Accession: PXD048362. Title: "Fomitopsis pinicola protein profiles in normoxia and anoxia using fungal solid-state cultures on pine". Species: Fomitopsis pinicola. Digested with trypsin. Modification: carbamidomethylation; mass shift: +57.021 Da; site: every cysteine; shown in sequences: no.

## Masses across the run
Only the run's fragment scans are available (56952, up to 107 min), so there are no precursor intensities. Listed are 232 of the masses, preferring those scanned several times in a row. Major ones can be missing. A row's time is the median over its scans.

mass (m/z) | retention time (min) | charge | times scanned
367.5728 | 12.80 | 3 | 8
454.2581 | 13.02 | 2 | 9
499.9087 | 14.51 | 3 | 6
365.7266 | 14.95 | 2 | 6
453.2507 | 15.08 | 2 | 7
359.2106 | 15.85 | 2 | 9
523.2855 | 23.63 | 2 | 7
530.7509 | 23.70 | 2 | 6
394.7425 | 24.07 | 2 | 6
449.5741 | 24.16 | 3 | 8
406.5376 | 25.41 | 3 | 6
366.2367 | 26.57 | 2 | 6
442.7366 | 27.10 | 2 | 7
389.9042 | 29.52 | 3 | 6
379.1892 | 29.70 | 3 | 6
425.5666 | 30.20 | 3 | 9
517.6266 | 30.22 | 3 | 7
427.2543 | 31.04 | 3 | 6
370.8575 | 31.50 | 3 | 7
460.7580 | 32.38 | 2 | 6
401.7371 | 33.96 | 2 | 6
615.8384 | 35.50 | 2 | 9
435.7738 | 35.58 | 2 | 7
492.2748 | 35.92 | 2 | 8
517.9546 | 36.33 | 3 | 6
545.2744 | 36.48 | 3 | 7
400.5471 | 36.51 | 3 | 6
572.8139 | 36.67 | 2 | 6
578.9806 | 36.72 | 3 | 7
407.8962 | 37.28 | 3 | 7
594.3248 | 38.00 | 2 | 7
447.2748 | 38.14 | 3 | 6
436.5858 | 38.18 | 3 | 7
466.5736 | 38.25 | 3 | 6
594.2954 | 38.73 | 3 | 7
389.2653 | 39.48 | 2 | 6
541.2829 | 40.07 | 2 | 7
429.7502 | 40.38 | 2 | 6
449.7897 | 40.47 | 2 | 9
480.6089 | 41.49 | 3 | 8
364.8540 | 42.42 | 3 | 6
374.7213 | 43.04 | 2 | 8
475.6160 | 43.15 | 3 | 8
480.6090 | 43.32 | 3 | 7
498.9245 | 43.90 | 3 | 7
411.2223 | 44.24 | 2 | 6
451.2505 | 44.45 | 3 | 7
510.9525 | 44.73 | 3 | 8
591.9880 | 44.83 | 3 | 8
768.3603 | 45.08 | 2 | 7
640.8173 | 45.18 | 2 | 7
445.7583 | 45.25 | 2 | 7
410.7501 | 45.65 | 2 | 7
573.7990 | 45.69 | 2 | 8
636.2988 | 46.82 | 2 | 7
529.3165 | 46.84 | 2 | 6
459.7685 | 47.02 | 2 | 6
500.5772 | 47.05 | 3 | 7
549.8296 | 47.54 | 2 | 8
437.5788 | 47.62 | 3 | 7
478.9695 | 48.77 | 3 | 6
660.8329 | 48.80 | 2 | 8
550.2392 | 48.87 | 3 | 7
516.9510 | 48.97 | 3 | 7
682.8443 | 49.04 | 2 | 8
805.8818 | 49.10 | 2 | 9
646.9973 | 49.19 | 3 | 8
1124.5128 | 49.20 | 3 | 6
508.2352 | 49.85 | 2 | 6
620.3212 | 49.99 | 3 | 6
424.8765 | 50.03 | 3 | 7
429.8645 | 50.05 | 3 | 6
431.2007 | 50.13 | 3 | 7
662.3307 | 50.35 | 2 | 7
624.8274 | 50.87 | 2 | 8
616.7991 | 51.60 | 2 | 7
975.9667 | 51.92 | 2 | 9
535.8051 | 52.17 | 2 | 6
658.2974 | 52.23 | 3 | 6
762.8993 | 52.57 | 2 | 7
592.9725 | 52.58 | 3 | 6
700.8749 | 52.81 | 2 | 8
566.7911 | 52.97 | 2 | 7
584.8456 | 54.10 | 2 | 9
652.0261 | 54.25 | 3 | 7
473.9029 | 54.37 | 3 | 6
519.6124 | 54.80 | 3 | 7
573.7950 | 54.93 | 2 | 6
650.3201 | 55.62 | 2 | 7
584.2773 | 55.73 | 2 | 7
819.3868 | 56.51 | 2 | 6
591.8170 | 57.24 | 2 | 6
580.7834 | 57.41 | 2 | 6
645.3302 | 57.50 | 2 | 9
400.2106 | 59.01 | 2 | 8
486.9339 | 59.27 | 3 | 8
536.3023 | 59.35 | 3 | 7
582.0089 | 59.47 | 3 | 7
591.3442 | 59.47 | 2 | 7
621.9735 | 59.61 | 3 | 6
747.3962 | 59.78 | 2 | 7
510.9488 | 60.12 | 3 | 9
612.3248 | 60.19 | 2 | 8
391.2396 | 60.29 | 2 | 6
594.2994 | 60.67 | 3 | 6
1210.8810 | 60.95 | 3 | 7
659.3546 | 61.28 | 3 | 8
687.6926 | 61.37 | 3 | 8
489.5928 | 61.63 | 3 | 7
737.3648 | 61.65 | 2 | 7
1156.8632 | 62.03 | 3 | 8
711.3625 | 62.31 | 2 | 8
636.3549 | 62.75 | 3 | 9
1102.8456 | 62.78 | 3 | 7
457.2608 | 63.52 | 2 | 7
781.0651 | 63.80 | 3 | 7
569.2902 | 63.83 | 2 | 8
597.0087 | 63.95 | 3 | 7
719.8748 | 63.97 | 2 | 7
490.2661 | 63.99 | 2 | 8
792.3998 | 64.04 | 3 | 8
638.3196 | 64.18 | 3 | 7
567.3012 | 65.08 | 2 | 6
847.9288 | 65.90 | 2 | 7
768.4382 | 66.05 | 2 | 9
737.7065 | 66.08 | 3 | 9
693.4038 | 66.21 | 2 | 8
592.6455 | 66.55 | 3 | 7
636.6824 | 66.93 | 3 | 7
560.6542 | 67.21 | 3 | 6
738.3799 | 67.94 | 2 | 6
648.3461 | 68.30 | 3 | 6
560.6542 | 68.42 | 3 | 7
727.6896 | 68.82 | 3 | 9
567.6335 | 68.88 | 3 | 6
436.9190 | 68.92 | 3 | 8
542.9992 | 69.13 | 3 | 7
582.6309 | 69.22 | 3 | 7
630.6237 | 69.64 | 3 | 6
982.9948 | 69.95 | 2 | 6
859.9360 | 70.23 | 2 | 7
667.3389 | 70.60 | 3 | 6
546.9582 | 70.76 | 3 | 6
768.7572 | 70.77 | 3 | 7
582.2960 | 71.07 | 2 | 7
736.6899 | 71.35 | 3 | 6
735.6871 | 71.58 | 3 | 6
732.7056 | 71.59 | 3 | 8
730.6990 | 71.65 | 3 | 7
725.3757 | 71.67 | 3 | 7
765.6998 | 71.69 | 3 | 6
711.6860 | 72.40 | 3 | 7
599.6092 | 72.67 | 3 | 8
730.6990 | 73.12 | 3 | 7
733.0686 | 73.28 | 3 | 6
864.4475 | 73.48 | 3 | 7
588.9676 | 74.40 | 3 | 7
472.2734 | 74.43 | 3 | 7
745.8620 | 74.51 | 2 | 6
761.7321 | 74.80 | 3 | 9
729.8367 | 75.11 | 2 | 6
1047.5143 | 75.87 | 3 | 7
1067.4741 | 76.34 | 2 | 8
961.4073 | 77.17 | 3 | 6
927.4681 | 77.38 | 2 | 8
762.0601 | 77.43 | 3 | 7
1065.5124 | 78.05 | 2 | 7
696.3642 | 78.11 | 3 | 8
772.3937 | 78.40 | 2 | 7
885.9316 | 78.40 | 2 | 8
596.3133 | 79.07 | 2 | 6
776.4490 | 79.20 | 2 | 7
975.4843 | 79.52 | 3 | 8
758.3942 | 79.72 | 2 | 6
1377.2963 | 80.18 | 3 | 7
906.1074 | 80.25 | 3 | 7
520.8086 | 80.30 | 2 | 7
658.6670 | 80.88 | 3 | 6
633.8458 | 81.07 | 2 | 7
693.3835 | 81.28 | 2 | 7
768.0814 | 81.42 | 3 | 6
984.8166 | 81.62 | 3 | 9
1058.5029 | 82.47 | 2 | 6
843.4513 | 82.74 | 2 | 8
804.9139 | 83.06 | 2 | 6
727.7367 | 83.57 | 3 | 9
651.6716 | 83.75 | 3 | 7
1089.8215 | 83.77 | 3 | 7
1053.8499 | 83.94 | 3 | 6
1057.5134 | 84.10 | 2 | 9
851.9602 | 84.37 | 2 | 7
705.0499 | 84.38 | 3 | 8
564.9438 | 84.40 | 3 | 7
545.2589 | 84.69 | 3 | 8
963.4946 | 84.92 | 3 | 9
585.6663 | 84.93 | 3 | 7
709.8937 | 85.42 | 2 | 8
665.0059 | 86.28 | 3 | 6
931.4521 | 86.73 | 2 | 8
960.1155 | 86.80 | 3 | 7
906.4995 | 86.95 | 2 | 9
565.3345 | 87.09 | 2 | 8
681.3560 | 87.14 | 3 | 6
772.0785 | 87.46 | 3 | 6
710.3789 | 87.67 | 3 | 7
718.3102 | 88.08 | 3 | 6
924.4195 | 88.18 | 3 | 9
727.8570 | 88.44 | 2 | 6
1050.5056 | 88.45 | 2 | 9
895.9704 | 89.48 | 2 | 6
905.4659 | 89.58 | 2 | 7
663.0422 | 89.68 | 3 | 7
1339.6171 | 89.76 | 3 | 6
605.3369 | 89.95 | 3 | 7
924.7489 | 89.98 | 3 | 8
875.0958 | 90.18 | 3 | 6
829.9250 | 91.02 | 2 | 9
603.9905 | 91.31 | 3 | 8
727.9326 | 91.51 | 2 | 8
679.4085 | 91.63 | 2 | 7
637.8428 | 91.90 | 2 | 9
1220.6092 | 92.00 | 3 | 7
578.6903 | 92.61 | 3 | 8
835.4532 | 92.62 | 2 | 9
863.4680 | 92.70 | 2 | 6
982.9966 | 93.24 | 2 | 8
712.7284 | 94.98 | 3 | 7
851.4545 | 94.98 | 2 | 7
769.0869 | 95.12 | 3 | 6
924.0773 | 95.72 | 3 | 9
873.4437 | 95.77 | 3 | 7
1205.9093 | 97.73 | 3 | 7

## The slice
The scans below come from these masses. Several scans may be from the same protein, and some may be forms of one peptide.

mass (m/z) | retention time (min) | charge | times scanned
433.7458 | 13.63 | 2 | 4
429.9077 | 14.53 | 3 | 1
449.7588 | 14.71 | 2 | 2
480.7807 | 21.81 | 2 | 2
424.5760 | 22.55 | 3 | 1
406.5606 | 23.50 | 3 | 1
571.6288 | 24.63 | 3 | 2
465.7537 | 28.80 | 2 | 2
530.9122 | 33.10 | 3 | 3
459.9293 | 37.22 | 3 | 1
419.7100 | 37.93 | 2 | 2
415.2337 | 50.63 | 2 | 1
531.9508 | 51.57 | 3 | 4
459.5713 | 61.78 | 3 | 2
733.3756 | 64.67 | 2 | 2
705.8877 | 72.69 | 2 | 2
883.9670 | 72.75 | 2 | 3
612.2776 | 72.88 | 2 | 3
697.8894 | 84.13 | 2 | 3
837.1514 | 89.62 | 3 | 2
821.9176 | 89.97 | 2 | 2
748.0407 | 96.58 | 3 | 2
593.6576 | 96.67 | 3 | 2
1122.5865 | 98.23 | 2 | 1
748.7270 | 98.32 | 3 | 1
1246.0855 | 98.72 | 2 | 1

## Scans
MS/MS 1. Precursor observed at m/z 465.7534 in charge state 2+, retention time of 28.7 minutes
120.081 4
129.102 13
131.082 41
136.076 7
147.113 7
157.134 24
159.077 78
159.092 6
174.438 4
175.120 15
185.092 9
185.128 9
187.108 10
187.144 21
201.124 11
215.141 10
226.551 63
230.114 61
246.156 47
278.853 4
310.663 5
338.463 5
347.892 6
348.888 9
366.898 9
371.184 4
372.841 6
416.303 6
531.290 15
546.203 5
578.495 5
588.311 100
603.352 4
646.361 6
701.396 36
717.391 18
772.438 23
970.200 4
Possible sequences: {"SAALGGLDAR": "99%"}
Annotation: 131.082 a2, 157.134 int AL-CO, 159.077 b2, 175.120 y1, 185.128 int AL, 230.114 b3, 246.156 y2, 531.290 y5, 588.311 y6, 701.396 y7, 772.438 y8

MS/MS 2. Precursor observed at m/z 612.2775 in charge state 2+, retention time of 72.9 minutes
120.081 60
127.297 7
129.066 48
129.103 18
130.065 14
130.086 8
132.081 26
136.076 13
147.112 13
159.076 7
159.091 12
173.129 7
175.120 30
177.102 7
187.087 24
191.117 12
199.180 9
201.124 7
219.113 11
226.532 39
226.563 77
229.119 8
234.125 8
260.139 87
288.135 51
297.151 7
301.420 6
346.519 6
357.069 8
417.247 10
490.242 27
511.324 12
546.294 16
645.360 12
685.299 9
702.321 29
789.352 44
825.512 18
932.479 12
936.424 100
Possible sequences: {"TWFSPDWER": "99%"}
Annotation: 120.081 immonium F, 159.091 immonium W, 175.120 y1, 260.139 a2, 288.135 b2, 490.242 y3, 685.299 y5-NH3, 702.321 y5, 789.352 y6, 936.424 y7

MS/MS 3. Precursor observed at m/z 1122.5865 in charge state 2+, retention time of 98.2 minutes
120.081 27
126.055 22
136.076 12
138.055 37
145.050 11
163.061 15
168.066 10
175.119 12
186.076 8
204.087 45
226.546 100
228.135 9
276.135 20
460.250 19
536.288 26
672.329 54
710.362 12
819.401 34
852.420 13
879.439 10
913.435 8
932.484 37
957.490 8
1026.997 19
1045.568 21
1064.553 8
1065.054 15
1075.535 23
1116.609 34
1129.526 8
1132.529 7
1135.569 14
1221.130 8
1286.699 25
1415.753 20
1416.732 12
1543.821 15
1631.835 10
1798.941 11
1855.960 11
Possible sequences: {"GAFLGPASQEGIAILFPDTSPR": "99%"}
Annotation: 120.081 immonium F, 175.119 y1, 276.135 b3, 460.250 y4, 672.329 y6, 819.401 y7, 932.484 y8, 1045.568 y9, 1116.609 y10, 1415.753 y13, 1543.821 y14, 1798.941 y17, 1855.960 y18

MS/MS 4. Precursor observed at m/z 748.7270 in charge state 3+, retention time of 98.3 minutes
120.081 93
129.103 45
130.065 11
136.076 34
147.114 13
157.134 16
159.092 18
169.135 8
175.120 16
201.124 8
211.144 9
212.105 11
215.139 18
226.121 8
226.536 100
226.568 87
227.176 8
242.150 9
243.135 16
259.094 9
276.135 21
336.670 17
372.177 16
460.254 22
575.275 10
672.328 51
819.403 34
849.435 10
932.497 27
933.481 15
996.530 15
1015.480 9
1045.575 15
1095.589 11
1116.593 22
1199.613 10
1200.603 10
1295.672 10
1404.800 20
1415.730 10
Same neutral mass as scan 3, in a different charge state and at about the same time. Shared peaks include that scan's y1, y4, y6, y7, y8, y9, y10 and y13.
Possible sequences: {"GAFLGPASQEGIAILFPDTSPR": "99%"}
Annotation: 120.081 immonium F, 175.120 y1, 226.121 int GPA, 227.176 int IL, 242.150 int GIA, 276.135 b3, 336.670 y6 2+, 460.254 y4, 575.275 y5, 672.328 y6, 819.403 y7, 932.497 y8, 1015.480 b11, 1045.575 y9, 1116.593 y10, 1199.613 b13, 1295.672 b14-NH3, 1415.730 y13

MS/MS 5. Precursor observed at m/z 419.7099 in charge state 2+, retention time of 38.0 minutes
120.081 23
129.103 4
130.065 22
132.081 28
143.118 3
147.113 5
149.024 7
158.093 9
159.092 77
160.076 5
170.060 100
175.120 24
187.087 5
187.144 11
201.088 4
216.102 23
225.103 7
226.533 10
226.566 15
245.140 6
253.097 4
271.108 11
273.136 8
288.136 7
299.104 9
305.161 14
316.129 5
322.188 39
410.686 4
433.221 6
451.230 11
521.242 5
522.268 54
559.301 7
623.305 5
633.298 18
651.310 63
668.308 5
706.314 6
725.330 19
Possible sequences: {"IGFGAMDK": "90%"}
Annotation: 120.081 immonium F, 129.103 y1-H2O, 143.118 a2, 147.113 y1, 521.242 y5, 668.308 y6, 725.330 y7

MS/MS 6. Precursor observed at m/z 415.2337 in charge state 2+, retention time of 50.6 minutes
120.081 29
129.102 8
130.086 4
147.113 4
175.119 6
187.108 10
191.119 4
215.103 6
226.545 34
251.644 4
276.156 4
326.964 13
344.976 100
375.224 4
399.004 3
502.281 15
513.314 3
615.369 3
Possible sequences: {"DVIPMVR": "55%"}
Annotation: 175.119 y1, 187.108 a2, 215.103 b2, 251.644 y4 2+, 502.281 y4, 615.369 y5

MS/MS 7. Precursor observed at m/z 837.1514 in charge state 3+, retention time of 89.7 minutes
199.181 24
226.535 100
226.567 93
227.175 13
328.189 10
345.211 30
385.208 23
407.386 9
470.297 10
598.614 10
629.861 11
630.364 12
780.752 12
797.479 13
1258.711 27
Possible sequences: {"LLGDVIISQGGVVPHINPELLPTK": "60%"}
Annotation: 199.181 a2, 227.175 b2, 328.189 y3-NH3, 345.211 y3, 385.208 int LGDV, 629.861 y11 2+, 630.364 y11 2+ isotope, 797.479 y7, 1258.711 y11

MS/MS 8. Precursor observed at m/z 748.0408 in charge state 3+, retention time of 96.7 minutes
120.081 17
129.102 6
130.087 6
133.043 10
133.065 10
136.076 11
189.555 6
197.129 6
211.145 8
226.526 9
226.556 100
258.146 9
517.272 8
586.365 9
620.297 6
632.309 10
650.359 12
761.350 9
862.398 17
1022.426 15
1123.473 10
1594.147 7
Possible sequences: {"VPILYYLSGLTCTEDNGAQK": "90%"}
Annotation: 129.102 y1-H2O, 130.087 y1-NH3, 133.043 immonium C(cam), 136.076 immonium Y, 197.129 b2, 258.146 y2-NH3, 517.272 y5, 586.365 b5, 632.309 y6, 650.359 int PILYY, 761.350 y7, 862.398 y8, 1022.426 y9, 1123.473 y10

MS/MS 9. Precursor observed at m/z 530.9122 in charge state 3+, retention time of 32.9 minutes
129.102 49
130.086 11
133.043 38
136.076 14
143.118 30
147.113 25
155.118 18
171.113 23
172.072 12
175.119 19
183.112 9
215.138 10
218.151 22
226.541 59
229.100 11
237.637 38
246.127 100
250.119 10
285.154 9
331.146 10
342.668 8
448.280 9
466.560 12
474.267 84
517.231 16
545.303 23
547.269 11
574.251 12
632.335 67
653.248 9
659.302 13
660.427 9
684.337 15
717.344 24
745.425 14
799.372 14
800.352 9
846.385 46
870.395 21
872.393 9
Possible sequences: {"CLGLNYADHAEEAK": "99%"}
Annotation: 129.102 y1-H2O, 130.086 y1-NH3, 133.043 a1, 136.076 immonium Y, 147.113 y1, 218.151 y2, 246.127 a2, 285.154 int GLN, 331.146 b3, 342.668 y6 2+, 517.231 y9 2+, 547.269 y5, 574.251 y10 2+, 659.302 y12 2+, 684.337 y6, 799.372 y7, 870.395 y8

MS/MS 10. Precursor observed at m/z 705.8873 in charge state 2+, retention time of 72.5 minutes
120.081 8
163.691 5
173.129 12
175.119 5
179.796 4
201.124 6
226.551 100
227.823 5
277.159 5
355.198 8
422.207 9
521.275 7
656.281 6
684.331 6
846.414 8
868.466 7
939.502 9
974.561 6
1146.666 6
Possible sequences: {"SITAVALAYVM[Oxidation]QK": "98%"}
Annotation: 173.129 a2, 201.124 b2, 355.198 b4-H2O, 422.207 y3, 521.275 y4, 684.331 y5, 868.466 y7, 939.502 y8

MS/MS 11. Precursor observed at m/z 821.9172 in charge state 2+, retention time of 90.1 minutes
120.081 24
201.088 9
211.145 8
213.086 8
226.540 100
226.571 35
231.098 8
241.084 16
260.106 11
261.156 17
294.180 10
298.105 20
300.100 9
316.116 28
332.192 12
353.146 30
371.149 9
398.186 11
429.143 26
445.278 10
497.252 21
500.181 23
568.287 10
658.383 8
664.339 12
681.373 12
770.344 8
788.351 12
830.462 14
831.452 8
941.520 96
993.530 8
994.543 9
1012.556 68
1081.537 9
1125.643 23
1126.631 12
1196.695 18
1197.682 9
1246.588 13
Possible sequences: {"EEGMALAPWNVLAGGK": "99%"}
Annotation: 231.098 a2, 241.084 b2-H2O, 260.106 int GMA, 261.156 y3, 298.105 b3-H2O, 316.116 b3, 332.192 y4, 398.186 int PWN, 429.143 b4-H2O, 445.278 y5, 497.252 int PWNV, 500.181 b5-H2O, 658.383 y7, 681.373 int PWNVLA, 941.520 y9, 1012.556 y10, 1125.643 y11, 1196.695 y12

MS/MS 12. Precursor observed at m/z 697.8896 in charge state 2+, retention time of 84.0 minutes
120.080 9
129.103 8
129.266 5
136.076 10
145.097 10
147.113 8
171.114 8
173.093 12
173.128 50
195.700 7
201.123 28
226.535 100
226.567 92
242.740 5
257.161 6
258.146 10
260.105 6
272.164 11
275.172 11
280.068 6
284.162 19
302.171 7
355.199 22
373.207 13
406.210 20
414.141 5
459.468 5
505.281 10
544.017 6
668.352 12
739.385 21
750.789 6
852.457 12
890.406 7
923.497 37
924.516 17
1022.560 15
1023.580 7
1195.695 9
Compared with scan 10, this peptide measures about 16.00 Da lighter. Shared peaks include scan 10's b2. Shifted by that mass: that scan's y3 to 406.210, y4 to 505.281, y5 to 668.352, y7 to 852.457, y8 to 923.497.
Possible sequences: {"SITAVALAYVMQK": "98%"}
Annotation: 129.103 y1-H2O, 136.076 immonium Y, 145.097 int TA-CO, 147.113 y1, 171.114 int AV, 173.093 int TA, 173.128 a2, 201.123 b2, 257.161 y2-H2O, 258.146 y2-NH3, 260.105 int MQ, 275.172 y2, 284.162 b3-H2O, 302.171 b3, 355.199 b4-H2O, 373.207 b4, 406.210 y3, 505.281 y4, 668.352 y5, 739.385 y6, 852.457 y7, 923.497 y8, 1022.560 y9

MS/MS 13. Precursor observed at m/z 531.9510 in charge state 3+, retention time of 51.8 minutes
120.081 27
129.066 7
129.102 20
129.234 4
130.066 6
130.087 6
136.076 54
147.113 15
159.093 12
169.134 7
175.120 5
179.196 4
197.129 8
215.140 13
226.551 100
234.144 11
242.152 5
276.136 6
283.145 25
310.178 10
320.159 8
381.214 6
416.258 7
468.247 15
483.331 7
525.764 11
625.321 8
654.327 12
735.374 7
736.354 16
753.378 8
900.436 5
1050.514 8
Possible sequences: {"KLQLSAGGGQWSFSK": "90%"}
Annotation: 120.081 immonium F, 129.102 y1-H2O, 130.087 y1-NH3, 147.113 y1, 159.093 immonium W, 234.144 y2, 381.214 y3, 468.247 y4, 483.331 b4, 654.327 y5

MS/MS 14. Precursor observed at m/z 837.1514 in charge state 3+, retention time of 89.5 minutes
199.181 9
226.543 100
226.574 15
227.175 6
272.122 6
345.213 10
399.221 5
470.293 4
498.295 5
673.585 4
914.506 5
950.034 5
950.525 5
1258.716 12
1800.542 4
Possible sequences: {"LLGDVIISQGGVVPHINPELLPTK": "90%"}
Annotation: 199.181 a2, 227.175 b2, 272.122 int GDV, 345.213 y3, 399.221 b4, 470.293 a5, 498.295 b5, 950.034 y18 2+, 1258.716 y11

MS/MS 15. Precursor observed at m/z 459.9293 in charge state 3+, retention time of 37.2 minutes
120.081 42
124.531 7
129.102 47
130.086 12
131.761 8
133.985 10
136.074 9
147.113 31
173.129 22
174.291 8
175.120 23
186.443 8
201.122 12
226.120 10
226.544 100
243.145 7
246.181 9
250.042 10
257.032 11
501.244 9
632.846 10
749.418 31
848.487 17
Possible sequences: {"LSSNKVFGGELVK": "99%"}
Annotation: 120.081 immonium F, 129.102 y1-H2O, 130.086 y1-NH3, 147.113 y1, 173.129 a2, 201.122 b2, 243.145 int NK, 246.181 y2, 632.846 y12 2+, 749.418 y7, 848.487 y8

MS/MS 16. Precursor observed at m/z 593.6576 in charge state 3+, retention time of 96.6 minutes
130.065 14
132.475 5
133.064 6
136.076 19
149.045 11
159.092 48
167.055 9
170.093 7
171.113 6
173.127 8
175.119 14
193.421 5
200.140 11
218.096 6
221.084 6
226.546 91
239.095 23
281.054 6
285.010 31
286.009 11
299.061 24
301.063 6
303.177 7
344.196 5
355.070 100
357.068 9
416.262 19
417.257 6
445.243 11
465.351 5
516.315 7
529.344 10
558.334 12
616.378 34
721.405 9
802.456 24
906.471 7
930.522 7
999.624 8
Possible sequences: {"TPFVIYQGAWSILQR": "99%"}
Annotation: 136.076 immonium Y, 159.092 immonium W, 171.113 a2, 175.119 y1, 303.177 y2, 344.196 int PFV, 416.262 y3, 445.243 b4, 529.344 y4, 558.334 b5, 616.378 y5, 721.405 b6, 802.456 y6, 906.471 b8, 930.522 y8

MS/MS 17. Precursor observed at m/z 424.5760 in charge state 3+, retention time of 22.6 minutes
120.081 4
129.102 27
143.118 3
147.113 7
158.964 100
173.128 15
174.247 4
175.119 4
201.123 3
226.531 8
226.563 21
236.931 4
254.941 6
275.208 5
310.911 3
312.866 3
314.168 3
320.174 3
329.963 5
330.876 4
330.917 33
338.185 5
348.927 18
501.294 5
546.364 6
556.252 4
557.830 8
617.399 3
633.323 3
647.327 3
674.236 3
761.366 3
Possible sequences: {"SLHMSVAASLKK": "99%"}
Annotation: 129.102 y1-H2O, 147.113 y1, 173.128 a2, 201.123 b2, 275.208 y2, 320.174 b3-H2O, 338.185 b3, 546.364 y5, 556.252 b5, 617.399 y6

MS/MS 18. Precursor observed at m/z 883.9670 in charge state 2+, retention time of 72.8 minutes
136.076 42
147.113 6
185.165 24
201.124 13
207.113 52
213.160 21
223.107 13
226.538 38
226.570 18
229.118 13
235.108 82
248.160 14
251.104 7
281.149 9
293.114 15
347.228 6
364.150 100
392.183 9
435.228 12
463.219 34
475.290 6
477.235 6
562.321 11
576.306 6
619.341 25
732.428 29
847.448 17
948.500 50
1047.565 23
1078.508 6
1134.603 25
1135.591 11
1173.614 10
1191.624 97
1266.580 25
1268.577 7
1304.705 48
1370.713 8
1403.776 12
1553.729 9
Possible sequences: {"AYEVLGSVTDLGSQVTK": "90%"}
Annotation: 136.076 immonium Y, 147.113 y1, 185.165 int VL-CO, 201.124 int VT, 207.113 a2, 213.160 int VL, 229.118 int EV, 235.108 b2, 248.160 y2, 293.114 int YE, 347.228 y3, 364.150 b3, 392.183 int YEV, 463.219 b4, 475.290 y4, 562.321 y5, 576.306 b5, 619.341 y6, 732.428 y7, 847.448 y8, 948.500 y9, 1047.565 y10, 1134.603 y11, 1173.614 y12-H2O, 1191.624 y12, 1304.705 y13, 1403.776 y14

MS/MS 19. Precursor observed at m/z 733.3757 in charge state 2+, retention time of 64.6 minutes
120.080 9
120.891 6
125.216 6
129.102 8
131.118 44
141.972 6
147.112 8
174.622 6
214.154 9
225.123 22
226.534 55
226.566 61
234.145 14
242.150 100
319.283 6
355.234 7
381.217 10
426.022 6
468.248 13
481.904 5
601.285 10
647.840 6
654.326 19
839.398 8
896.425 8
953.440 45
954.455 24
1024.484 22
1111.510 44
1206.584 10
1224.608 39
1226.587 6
Relative to scan 13, this peptide measures about 128.09 Da lighter. The peaks in common include scan 13's y1, y2, y3, y4 and y5. Moved by the same mass: that scan's b4 to 355.234 (b3 here).
Possible sequences: {"LQLSAGGGQWSFSK": "99%"}
Annotation: 120.080 immonium F, 129.102 y1-H2O, 147.112 y1, 214.154 a2, 225.123 b2-NH3, 234.145 y2, 242.150 b2, 355.234 b3, 381.217 y3, 468.248 y4, 654.326 y5, 839.398 y7, 896.425 y8, 953.440 y9, 1024.484 y10, 1111.510 y11, 1206.584 y12-H2O, 1224.608 y12

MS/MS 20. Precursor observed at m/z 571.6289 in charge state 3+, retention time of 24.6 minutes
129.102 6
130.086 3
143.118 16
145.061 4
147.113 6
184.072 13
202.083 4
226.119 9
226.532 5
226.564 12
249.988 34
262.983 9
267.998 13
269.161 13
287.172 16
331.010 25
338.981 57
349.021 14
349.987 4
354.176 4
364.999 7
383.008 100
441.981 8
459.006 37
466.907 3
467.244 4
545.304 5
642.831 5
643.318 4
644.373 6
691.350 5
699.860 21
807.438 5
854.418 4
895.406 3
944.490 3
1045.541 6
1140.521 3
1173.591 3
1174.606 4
Possible sequences: {"GSGIPQQTHYVGNNIK": "99%"}
Annotation: 129.102 y1-H2O, 130.086 y1-NH3, 145.061 b2, 147.113 y1, 184.072 b3-H2O, 202.083 b3, 545.304 y5, 644.373 y6, 691.350 y12-NH3 2+, 699.860 y12 2+, 807.438 y7, 944.490 y8, 1045.541 y9, 1173.591 y10

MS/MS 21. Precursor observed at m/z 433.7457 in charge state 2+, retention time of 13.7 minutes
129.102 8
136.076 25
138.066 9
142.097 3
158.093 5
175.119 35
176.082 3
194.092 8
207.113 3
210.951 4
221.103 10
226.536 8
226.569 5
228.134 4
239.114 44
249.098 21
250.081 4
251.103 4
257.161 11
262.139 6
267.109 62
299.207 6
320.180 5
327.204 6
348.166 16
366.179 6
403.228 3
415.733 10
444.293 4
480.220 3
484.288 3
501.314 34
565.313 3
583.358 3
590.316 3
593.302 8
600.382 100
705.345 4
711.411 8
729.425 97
Possible sequences: {"HEVGGIVR": "99%"}
Annotation: 158.093 y1-NH3, 175.119 y1, 228.134 int GGI, 239.114 a2, 249.098 b2-H2O, 257.161 y2-NH3, 267.109 b2, 327.204 int VGGI, 348.166 b3-H2O, 366.179 b3, 444.293 y4, 480.220 b5, 484.288 y5-NH3, 501.314 y5, 565.313 a6, 583.358 y6-NH3, 593.302 b6, 600.382 y6, 711.411 y7-H2O, 729.425 y7

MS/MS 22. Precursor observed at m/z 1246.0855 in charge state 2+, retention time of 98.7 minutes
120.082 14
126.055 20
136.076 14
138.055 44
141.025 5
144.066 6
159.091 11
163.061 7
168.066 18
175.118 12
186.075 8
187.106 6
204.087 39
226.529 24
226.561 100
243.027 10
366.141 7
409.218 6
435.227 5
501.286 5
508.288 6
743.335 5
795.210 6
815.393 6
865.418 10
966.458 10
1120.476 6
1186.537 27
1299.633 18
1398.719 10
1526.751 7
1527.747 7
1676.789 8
Possible sequences: {"DVSEAEALDYVLGYTGANDVSFR": "90%"}
Annotation: 120.082 immonium F, 136.076 immonium Y, 175.118 y1, 187.106 a2, 409.218 y3, 435.227 int LGYT, 508.288 y4, 865.418 y8, 966.458 y9, 1186.537 y11, 1299.633 y12, 1398.719 y13, 1676.789 y15

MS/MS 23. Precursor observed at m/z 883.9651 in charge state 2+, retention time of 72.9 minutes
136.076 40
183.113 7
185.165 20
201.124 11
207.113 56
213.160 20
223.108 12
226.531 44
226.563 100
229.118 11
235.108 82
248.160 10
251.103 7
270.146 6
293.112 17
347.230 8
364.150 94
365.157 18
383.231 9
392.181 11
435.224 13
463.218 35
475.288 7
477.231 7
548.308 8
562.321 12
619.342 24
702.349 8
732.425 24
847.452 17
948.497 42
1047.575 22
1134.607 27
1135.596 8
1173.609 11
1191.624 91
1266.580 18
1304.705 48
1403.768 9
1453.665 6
The same precursor as scan 18 and at about the same time. Shared peaks include that scan's y7, y8, y9, y10, y11, y12, y13 and y14.
Possible sequences: {"AYEVLGSVTDLGSQVTK": "99%"}
Annotation: 136.076 immonium Y, 183.113 int VT-H2O, 185.165 int VL-CO, 201.124 int VT, 207.113 a2, 213.160 int VL, 229.118 int EV, 235.108 b2, 248.160 y2, 293.112 int YE, 347.230 y3, 364.150 b3, 392.181 int YEV, 435.224 a4, 463.218 b4, 475.288 y4, 562.321 y5, 619.342 y6, 702.349 b7-H2O, 732.425 y7, 847.452 y8, 948.497 y9, 1047.575 y10, 1134.607 y11, 1173.609 y12-H2O, 1191.624 y12, 1304.705 y13, 1403.768 y14

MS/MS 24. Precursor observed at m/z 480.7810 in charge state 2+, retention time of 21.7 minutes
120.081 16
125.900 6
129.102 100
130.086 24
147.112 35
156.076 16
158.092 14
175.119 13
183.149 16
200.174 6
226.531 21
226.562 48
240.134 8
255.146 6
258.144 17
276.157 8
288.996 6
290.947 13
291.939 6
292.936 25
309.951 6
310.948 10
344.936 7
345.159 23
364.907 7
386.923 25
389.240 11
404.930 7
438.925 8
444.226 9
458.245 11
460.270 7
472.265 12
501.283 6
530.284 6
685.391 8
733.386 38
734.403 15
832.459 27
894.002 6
Possible sequences: {"KVCLALEK": "99%"}
Annotation: 129.102 y1-H2O, 130.086 y1-NH3, 147.112 y1, 200.174 a2, 258.144 y2-H2O, 276.157 y2, 345.159 int CLA, 389.240 y3, 444.226 int VCLA, 458.245 int CLAL, 460.270 y4, 472.265 precursor-NH3 2+, 501.283 b4, 733.386 y6, 832.459 y7

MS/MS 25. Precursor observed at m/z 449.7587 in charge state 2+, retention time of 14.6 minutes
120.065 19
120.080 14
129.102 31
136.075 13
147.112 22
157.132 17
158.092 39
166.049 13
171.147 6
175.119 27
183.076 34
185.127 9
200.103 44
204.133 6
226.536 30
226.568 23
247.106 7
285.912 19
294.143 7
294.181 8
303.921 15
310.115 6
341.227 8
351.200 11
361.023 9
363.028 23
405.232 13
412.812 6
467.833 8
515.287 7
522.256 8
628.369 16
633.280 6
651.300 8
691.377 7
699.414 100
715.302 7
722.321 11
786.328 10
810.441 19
Possible sequences: {"AQAIRPAAT": "98%"}
Annotation: 120.065 y1, 183.076 b2-NH3, 200.103 b2, 341.227 int AIR, 405.232 y8-H2O 2+, 515.287 y5, 628.369 y6, 691.377 b7-NH3, 699.414 y7, 810.441 y8-NH3

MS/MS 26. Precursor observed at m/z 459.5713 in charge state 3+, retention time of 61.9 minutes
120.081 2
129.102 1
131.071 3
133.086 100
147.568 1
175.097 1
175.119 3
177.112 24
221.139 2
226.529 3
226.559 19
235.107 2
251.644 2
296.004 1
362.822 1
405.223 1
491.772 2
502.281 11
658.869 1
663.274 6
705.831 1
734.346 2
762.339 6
Possible sequences: {"DFERDVIPMVR": "99%"}
Annotation: 120.081 immonium F, 175.119 y1, 235.107 a2, 251.644 y4 2+, 502.281 y4, 663.274 b5, 734.346 a6, 762.339 b6

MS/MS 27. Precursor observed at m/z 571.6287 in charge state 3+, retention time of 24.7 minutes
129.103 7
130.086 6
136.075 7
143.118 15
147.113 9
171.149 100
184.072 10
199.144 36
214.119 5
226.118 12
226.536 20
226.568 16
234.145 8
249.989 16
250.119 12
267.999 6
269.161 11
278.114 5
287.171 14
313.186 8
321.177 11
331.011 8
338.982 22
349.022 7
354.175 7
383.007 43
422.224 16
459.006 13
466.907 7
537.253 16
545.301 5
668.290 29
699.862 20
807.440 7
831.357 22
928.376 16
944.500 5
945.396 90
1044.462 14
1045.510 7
Same precursor as scan 20 and at about the same time. Shared peaks include scan 20's y1, y5, y7, y8 and y12 2+.
Possible sequences: {"GSGIPQQTHYVGNNIK": "90%"}
Annotation: 129.103 y1-H2O, 130.086 y1-NH3, 136.075 immonium Y, 147.113 y1, 184.072 b3-H2O, 545.301 y5, 699.862 y12 2+, 807.440 y7, 944.500 y8
Looks chimeric with: VVNYMDTSSK, charge 2, m/z 572.27; its peaks: 199.144 b2, 234.145 y2, 313.186 b3, 321.177 y3, 422.224 y4, 537.253 y5, 668.290 y6, 831.357 y7, 945.396 y8

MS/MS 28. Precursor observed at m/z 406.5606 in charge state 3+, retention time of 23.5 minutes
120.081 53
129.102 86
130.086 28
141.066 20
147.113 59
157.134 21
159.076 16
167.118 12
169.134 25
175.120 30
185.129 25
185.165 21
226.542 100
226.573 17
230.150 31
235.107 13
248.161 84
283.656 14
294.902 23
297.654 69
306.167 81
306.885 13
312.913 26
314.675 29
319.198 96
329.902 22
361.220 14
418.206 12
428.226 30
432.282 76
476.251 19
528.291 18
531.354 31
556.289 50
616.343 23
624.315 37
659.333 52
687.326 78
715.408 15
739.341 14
Possible sequences: {"GVRDQMVIATK": "99%"}
Annotation: 129.102 a2, 130.086 y1-NH3, 147.113 y1, 157.134 int IA-CO, 185.129 int IA, 230.150 y2-H2O, 248.161 y2, 319.198 y3, 428.226 b4, 432.282 y4, 528.291 a5, 531.354 y5, 556.289 b5, 659.333 a6, 687.326 b6

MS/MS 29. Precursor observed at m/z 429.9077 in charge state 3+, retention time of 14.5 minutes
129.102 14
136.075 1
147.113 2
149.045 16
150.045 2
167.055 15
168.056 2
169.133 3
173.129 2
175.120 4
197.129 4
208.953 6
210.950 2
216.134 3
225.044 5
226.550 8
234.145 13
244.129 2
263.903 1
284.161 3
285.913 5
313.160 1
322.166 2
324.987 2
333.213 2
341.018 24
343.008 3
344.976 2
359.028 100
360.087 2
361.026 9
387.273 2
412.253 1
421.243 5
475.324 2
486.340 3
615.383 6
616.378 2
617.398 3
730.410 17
Possible sequences: {"SLHM[Oxidation]SVAASLKK": "90%"}
Annotation: 129.102 y1-H2O, 147.113 y1, 173.129 a2, 475.324 y4, 617.398 y6
Looks chimeric with: KDEVVIR, charge 2, m/z 429.76; its peaks: 175.120 y1, 244.129 b2, 387.273 y3, 486.340 y4, 615.383 y5, 730.410 y6

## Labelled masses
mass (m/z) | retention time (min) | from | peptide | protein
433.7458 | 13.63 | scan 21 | HEVGGIVR | Fumarylacetoacetase-like C-terminal domain-containing protein (S8E5Y2)
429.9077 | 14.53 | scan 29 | SLHM[Oxidation]SVAASLKK | NADP-dependent oxidoreductase domain-containing protein (S8EAD7)
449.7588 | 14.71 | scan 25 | AQAIRPAAT | NADP-dependent oxidoreductase domain-containing protein (S8EAD7)
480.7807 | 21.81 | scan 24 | KVCLALEK | NADP-dependent oxidoreductase domain-containing protein (S8EAD7)
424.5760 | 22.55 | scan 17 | SLHMSVAASLKK | NADP-dependent oxidoreductase domain-containing protein (S8EAD7)
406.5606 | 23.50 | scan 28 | GVRDQMVIATK | NADP-dependent oxidoreductase domain-containing protein (S8EAD7)
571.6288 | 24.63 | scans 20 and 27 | GSGIPQQTHYVGNNIK | NADP-dependent oxidoreductase domain-containing protein (S8EAD7)
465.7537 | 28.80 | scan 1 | SAALGGLDAR | S-formylglutathione hydrolase (S8EG24)
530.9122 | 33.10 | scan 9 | CLGLNYADHAEEAK | Fumarylacetoacetase-like C-terminal domain-containing protein (S8E5Y2)
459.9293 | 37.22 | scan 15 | LSSNKVFGGELVK | S-formylglutathione hydrolase (S8EG24)
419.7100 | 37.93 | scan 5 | IGFGAMDK | NADP-dependent oxidoreductase domain-containing protein (S8EAD7)
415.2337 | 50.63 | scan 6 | DVIPMVR (uncertain) | NADP-dependent oxidoreductase domain-containing protein (S8EAD7), if the peptide is right
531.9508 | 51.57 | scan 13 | KLQLSAGGGQWSFSK | Fumarylacetoacetase-like C-terminal domain-containing protein (S8E5Y2)
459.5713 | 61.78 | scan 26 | DFERDVIPMVR | NADP-dependent oxidoreductase domain-containing protein (S8EAD7)
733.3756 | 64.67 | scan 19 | LQLSAGGGQWSFSK | Fumarylacetoacetase-like C-terminal domain-containing protein (S8E5Y2)
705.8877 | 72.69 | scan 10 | SITAVALAYVM[Oxidation]QK | NADP-dependent oxidoreductase domain-containing protein (S8EAD7)
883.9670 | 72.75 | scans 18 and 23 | AYEVLGSVTDLGSQVTK | Fumarylacetoacetase-like C-terminal domain-containing protein (S8E5Y2)
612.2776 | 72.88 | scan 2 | TWFSPDWER | NADP-dependent oxidoreductase domain-containing protein (S8EAD7)
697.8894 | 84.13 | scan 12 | SITAVALAYVMQK | NADP-dependent oxidoreductase domain-containing protein (S8EAD7)
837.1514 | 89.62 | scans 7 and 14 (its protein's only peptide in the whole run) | LLGDVIISQGGVVPHINPELLPTK | Histone H2A (A0A165QA27) (rests on one peptide)
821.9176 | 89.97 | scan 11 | EEGMALAPWNVLAGGK | NADP-dependent oxidoreductase domain-containing protein (S8EAD7)
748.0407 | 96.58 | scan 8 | VPILYYLSGLTCTEDNGAQK | S-formylglutathione hydrolase (S8EG24)
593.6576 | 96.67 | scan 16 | TPFVIYQGAWSILQR | NADP-dependent oxidoreductase domain-containing protein (S8EAD7)
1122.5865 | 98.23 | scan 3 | GAFLGPASQEGIAILFPDTSPR | S-formylglutathione hydrolase (S8EG24)
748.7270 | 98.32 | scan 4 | GAFLGPASQEGIAILFPDTSPR | S-formylglutathione hydrolase (S8EG24)
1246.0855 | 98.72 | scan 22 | DVSEAEALDYVLGYTGANDVSFR | Fumarylacetoacetase-like C-terminal domain-containing protein (S8E5Y2)

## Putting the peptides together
- Scans 1, 3, 4, 8 and 15: 4 peptides of S-formylglutathione hydrolase (FOMPIDRAFT_150175, S8EG24, Fomitopsis schrenkii). These scans cover residues 7-19, 24-33 and 47-88 of its 293 residues.
- Scans 2, 5, 10, 11, 12, 16, 17, 20, 24, 25, 26, 27, 28 and 29: 11 peptides of NADP-dependent oxidoreductase domain-containing protein (FOMPIDRAFT_1023018, S8EAD7, Fomitopsis schrenkii). These scans cover residues 46-53, 94-104, 112-139, 201-242, 261-269, 275-282, 291-303 and 375-383 of its 383 residues. Scan 6 may belong here too.
- Scans 9, 13, 18, 19, 21, 22 and 23: 6 peptides of Fumarylacetoacetase-like C-terminal domain-containing protein (FOMPIDRAFT_1024504, S8E5Y2, Fomitopsis schrenkii). These scans cover residues 46-62, 77-98 and 152-189 of its 305 residues.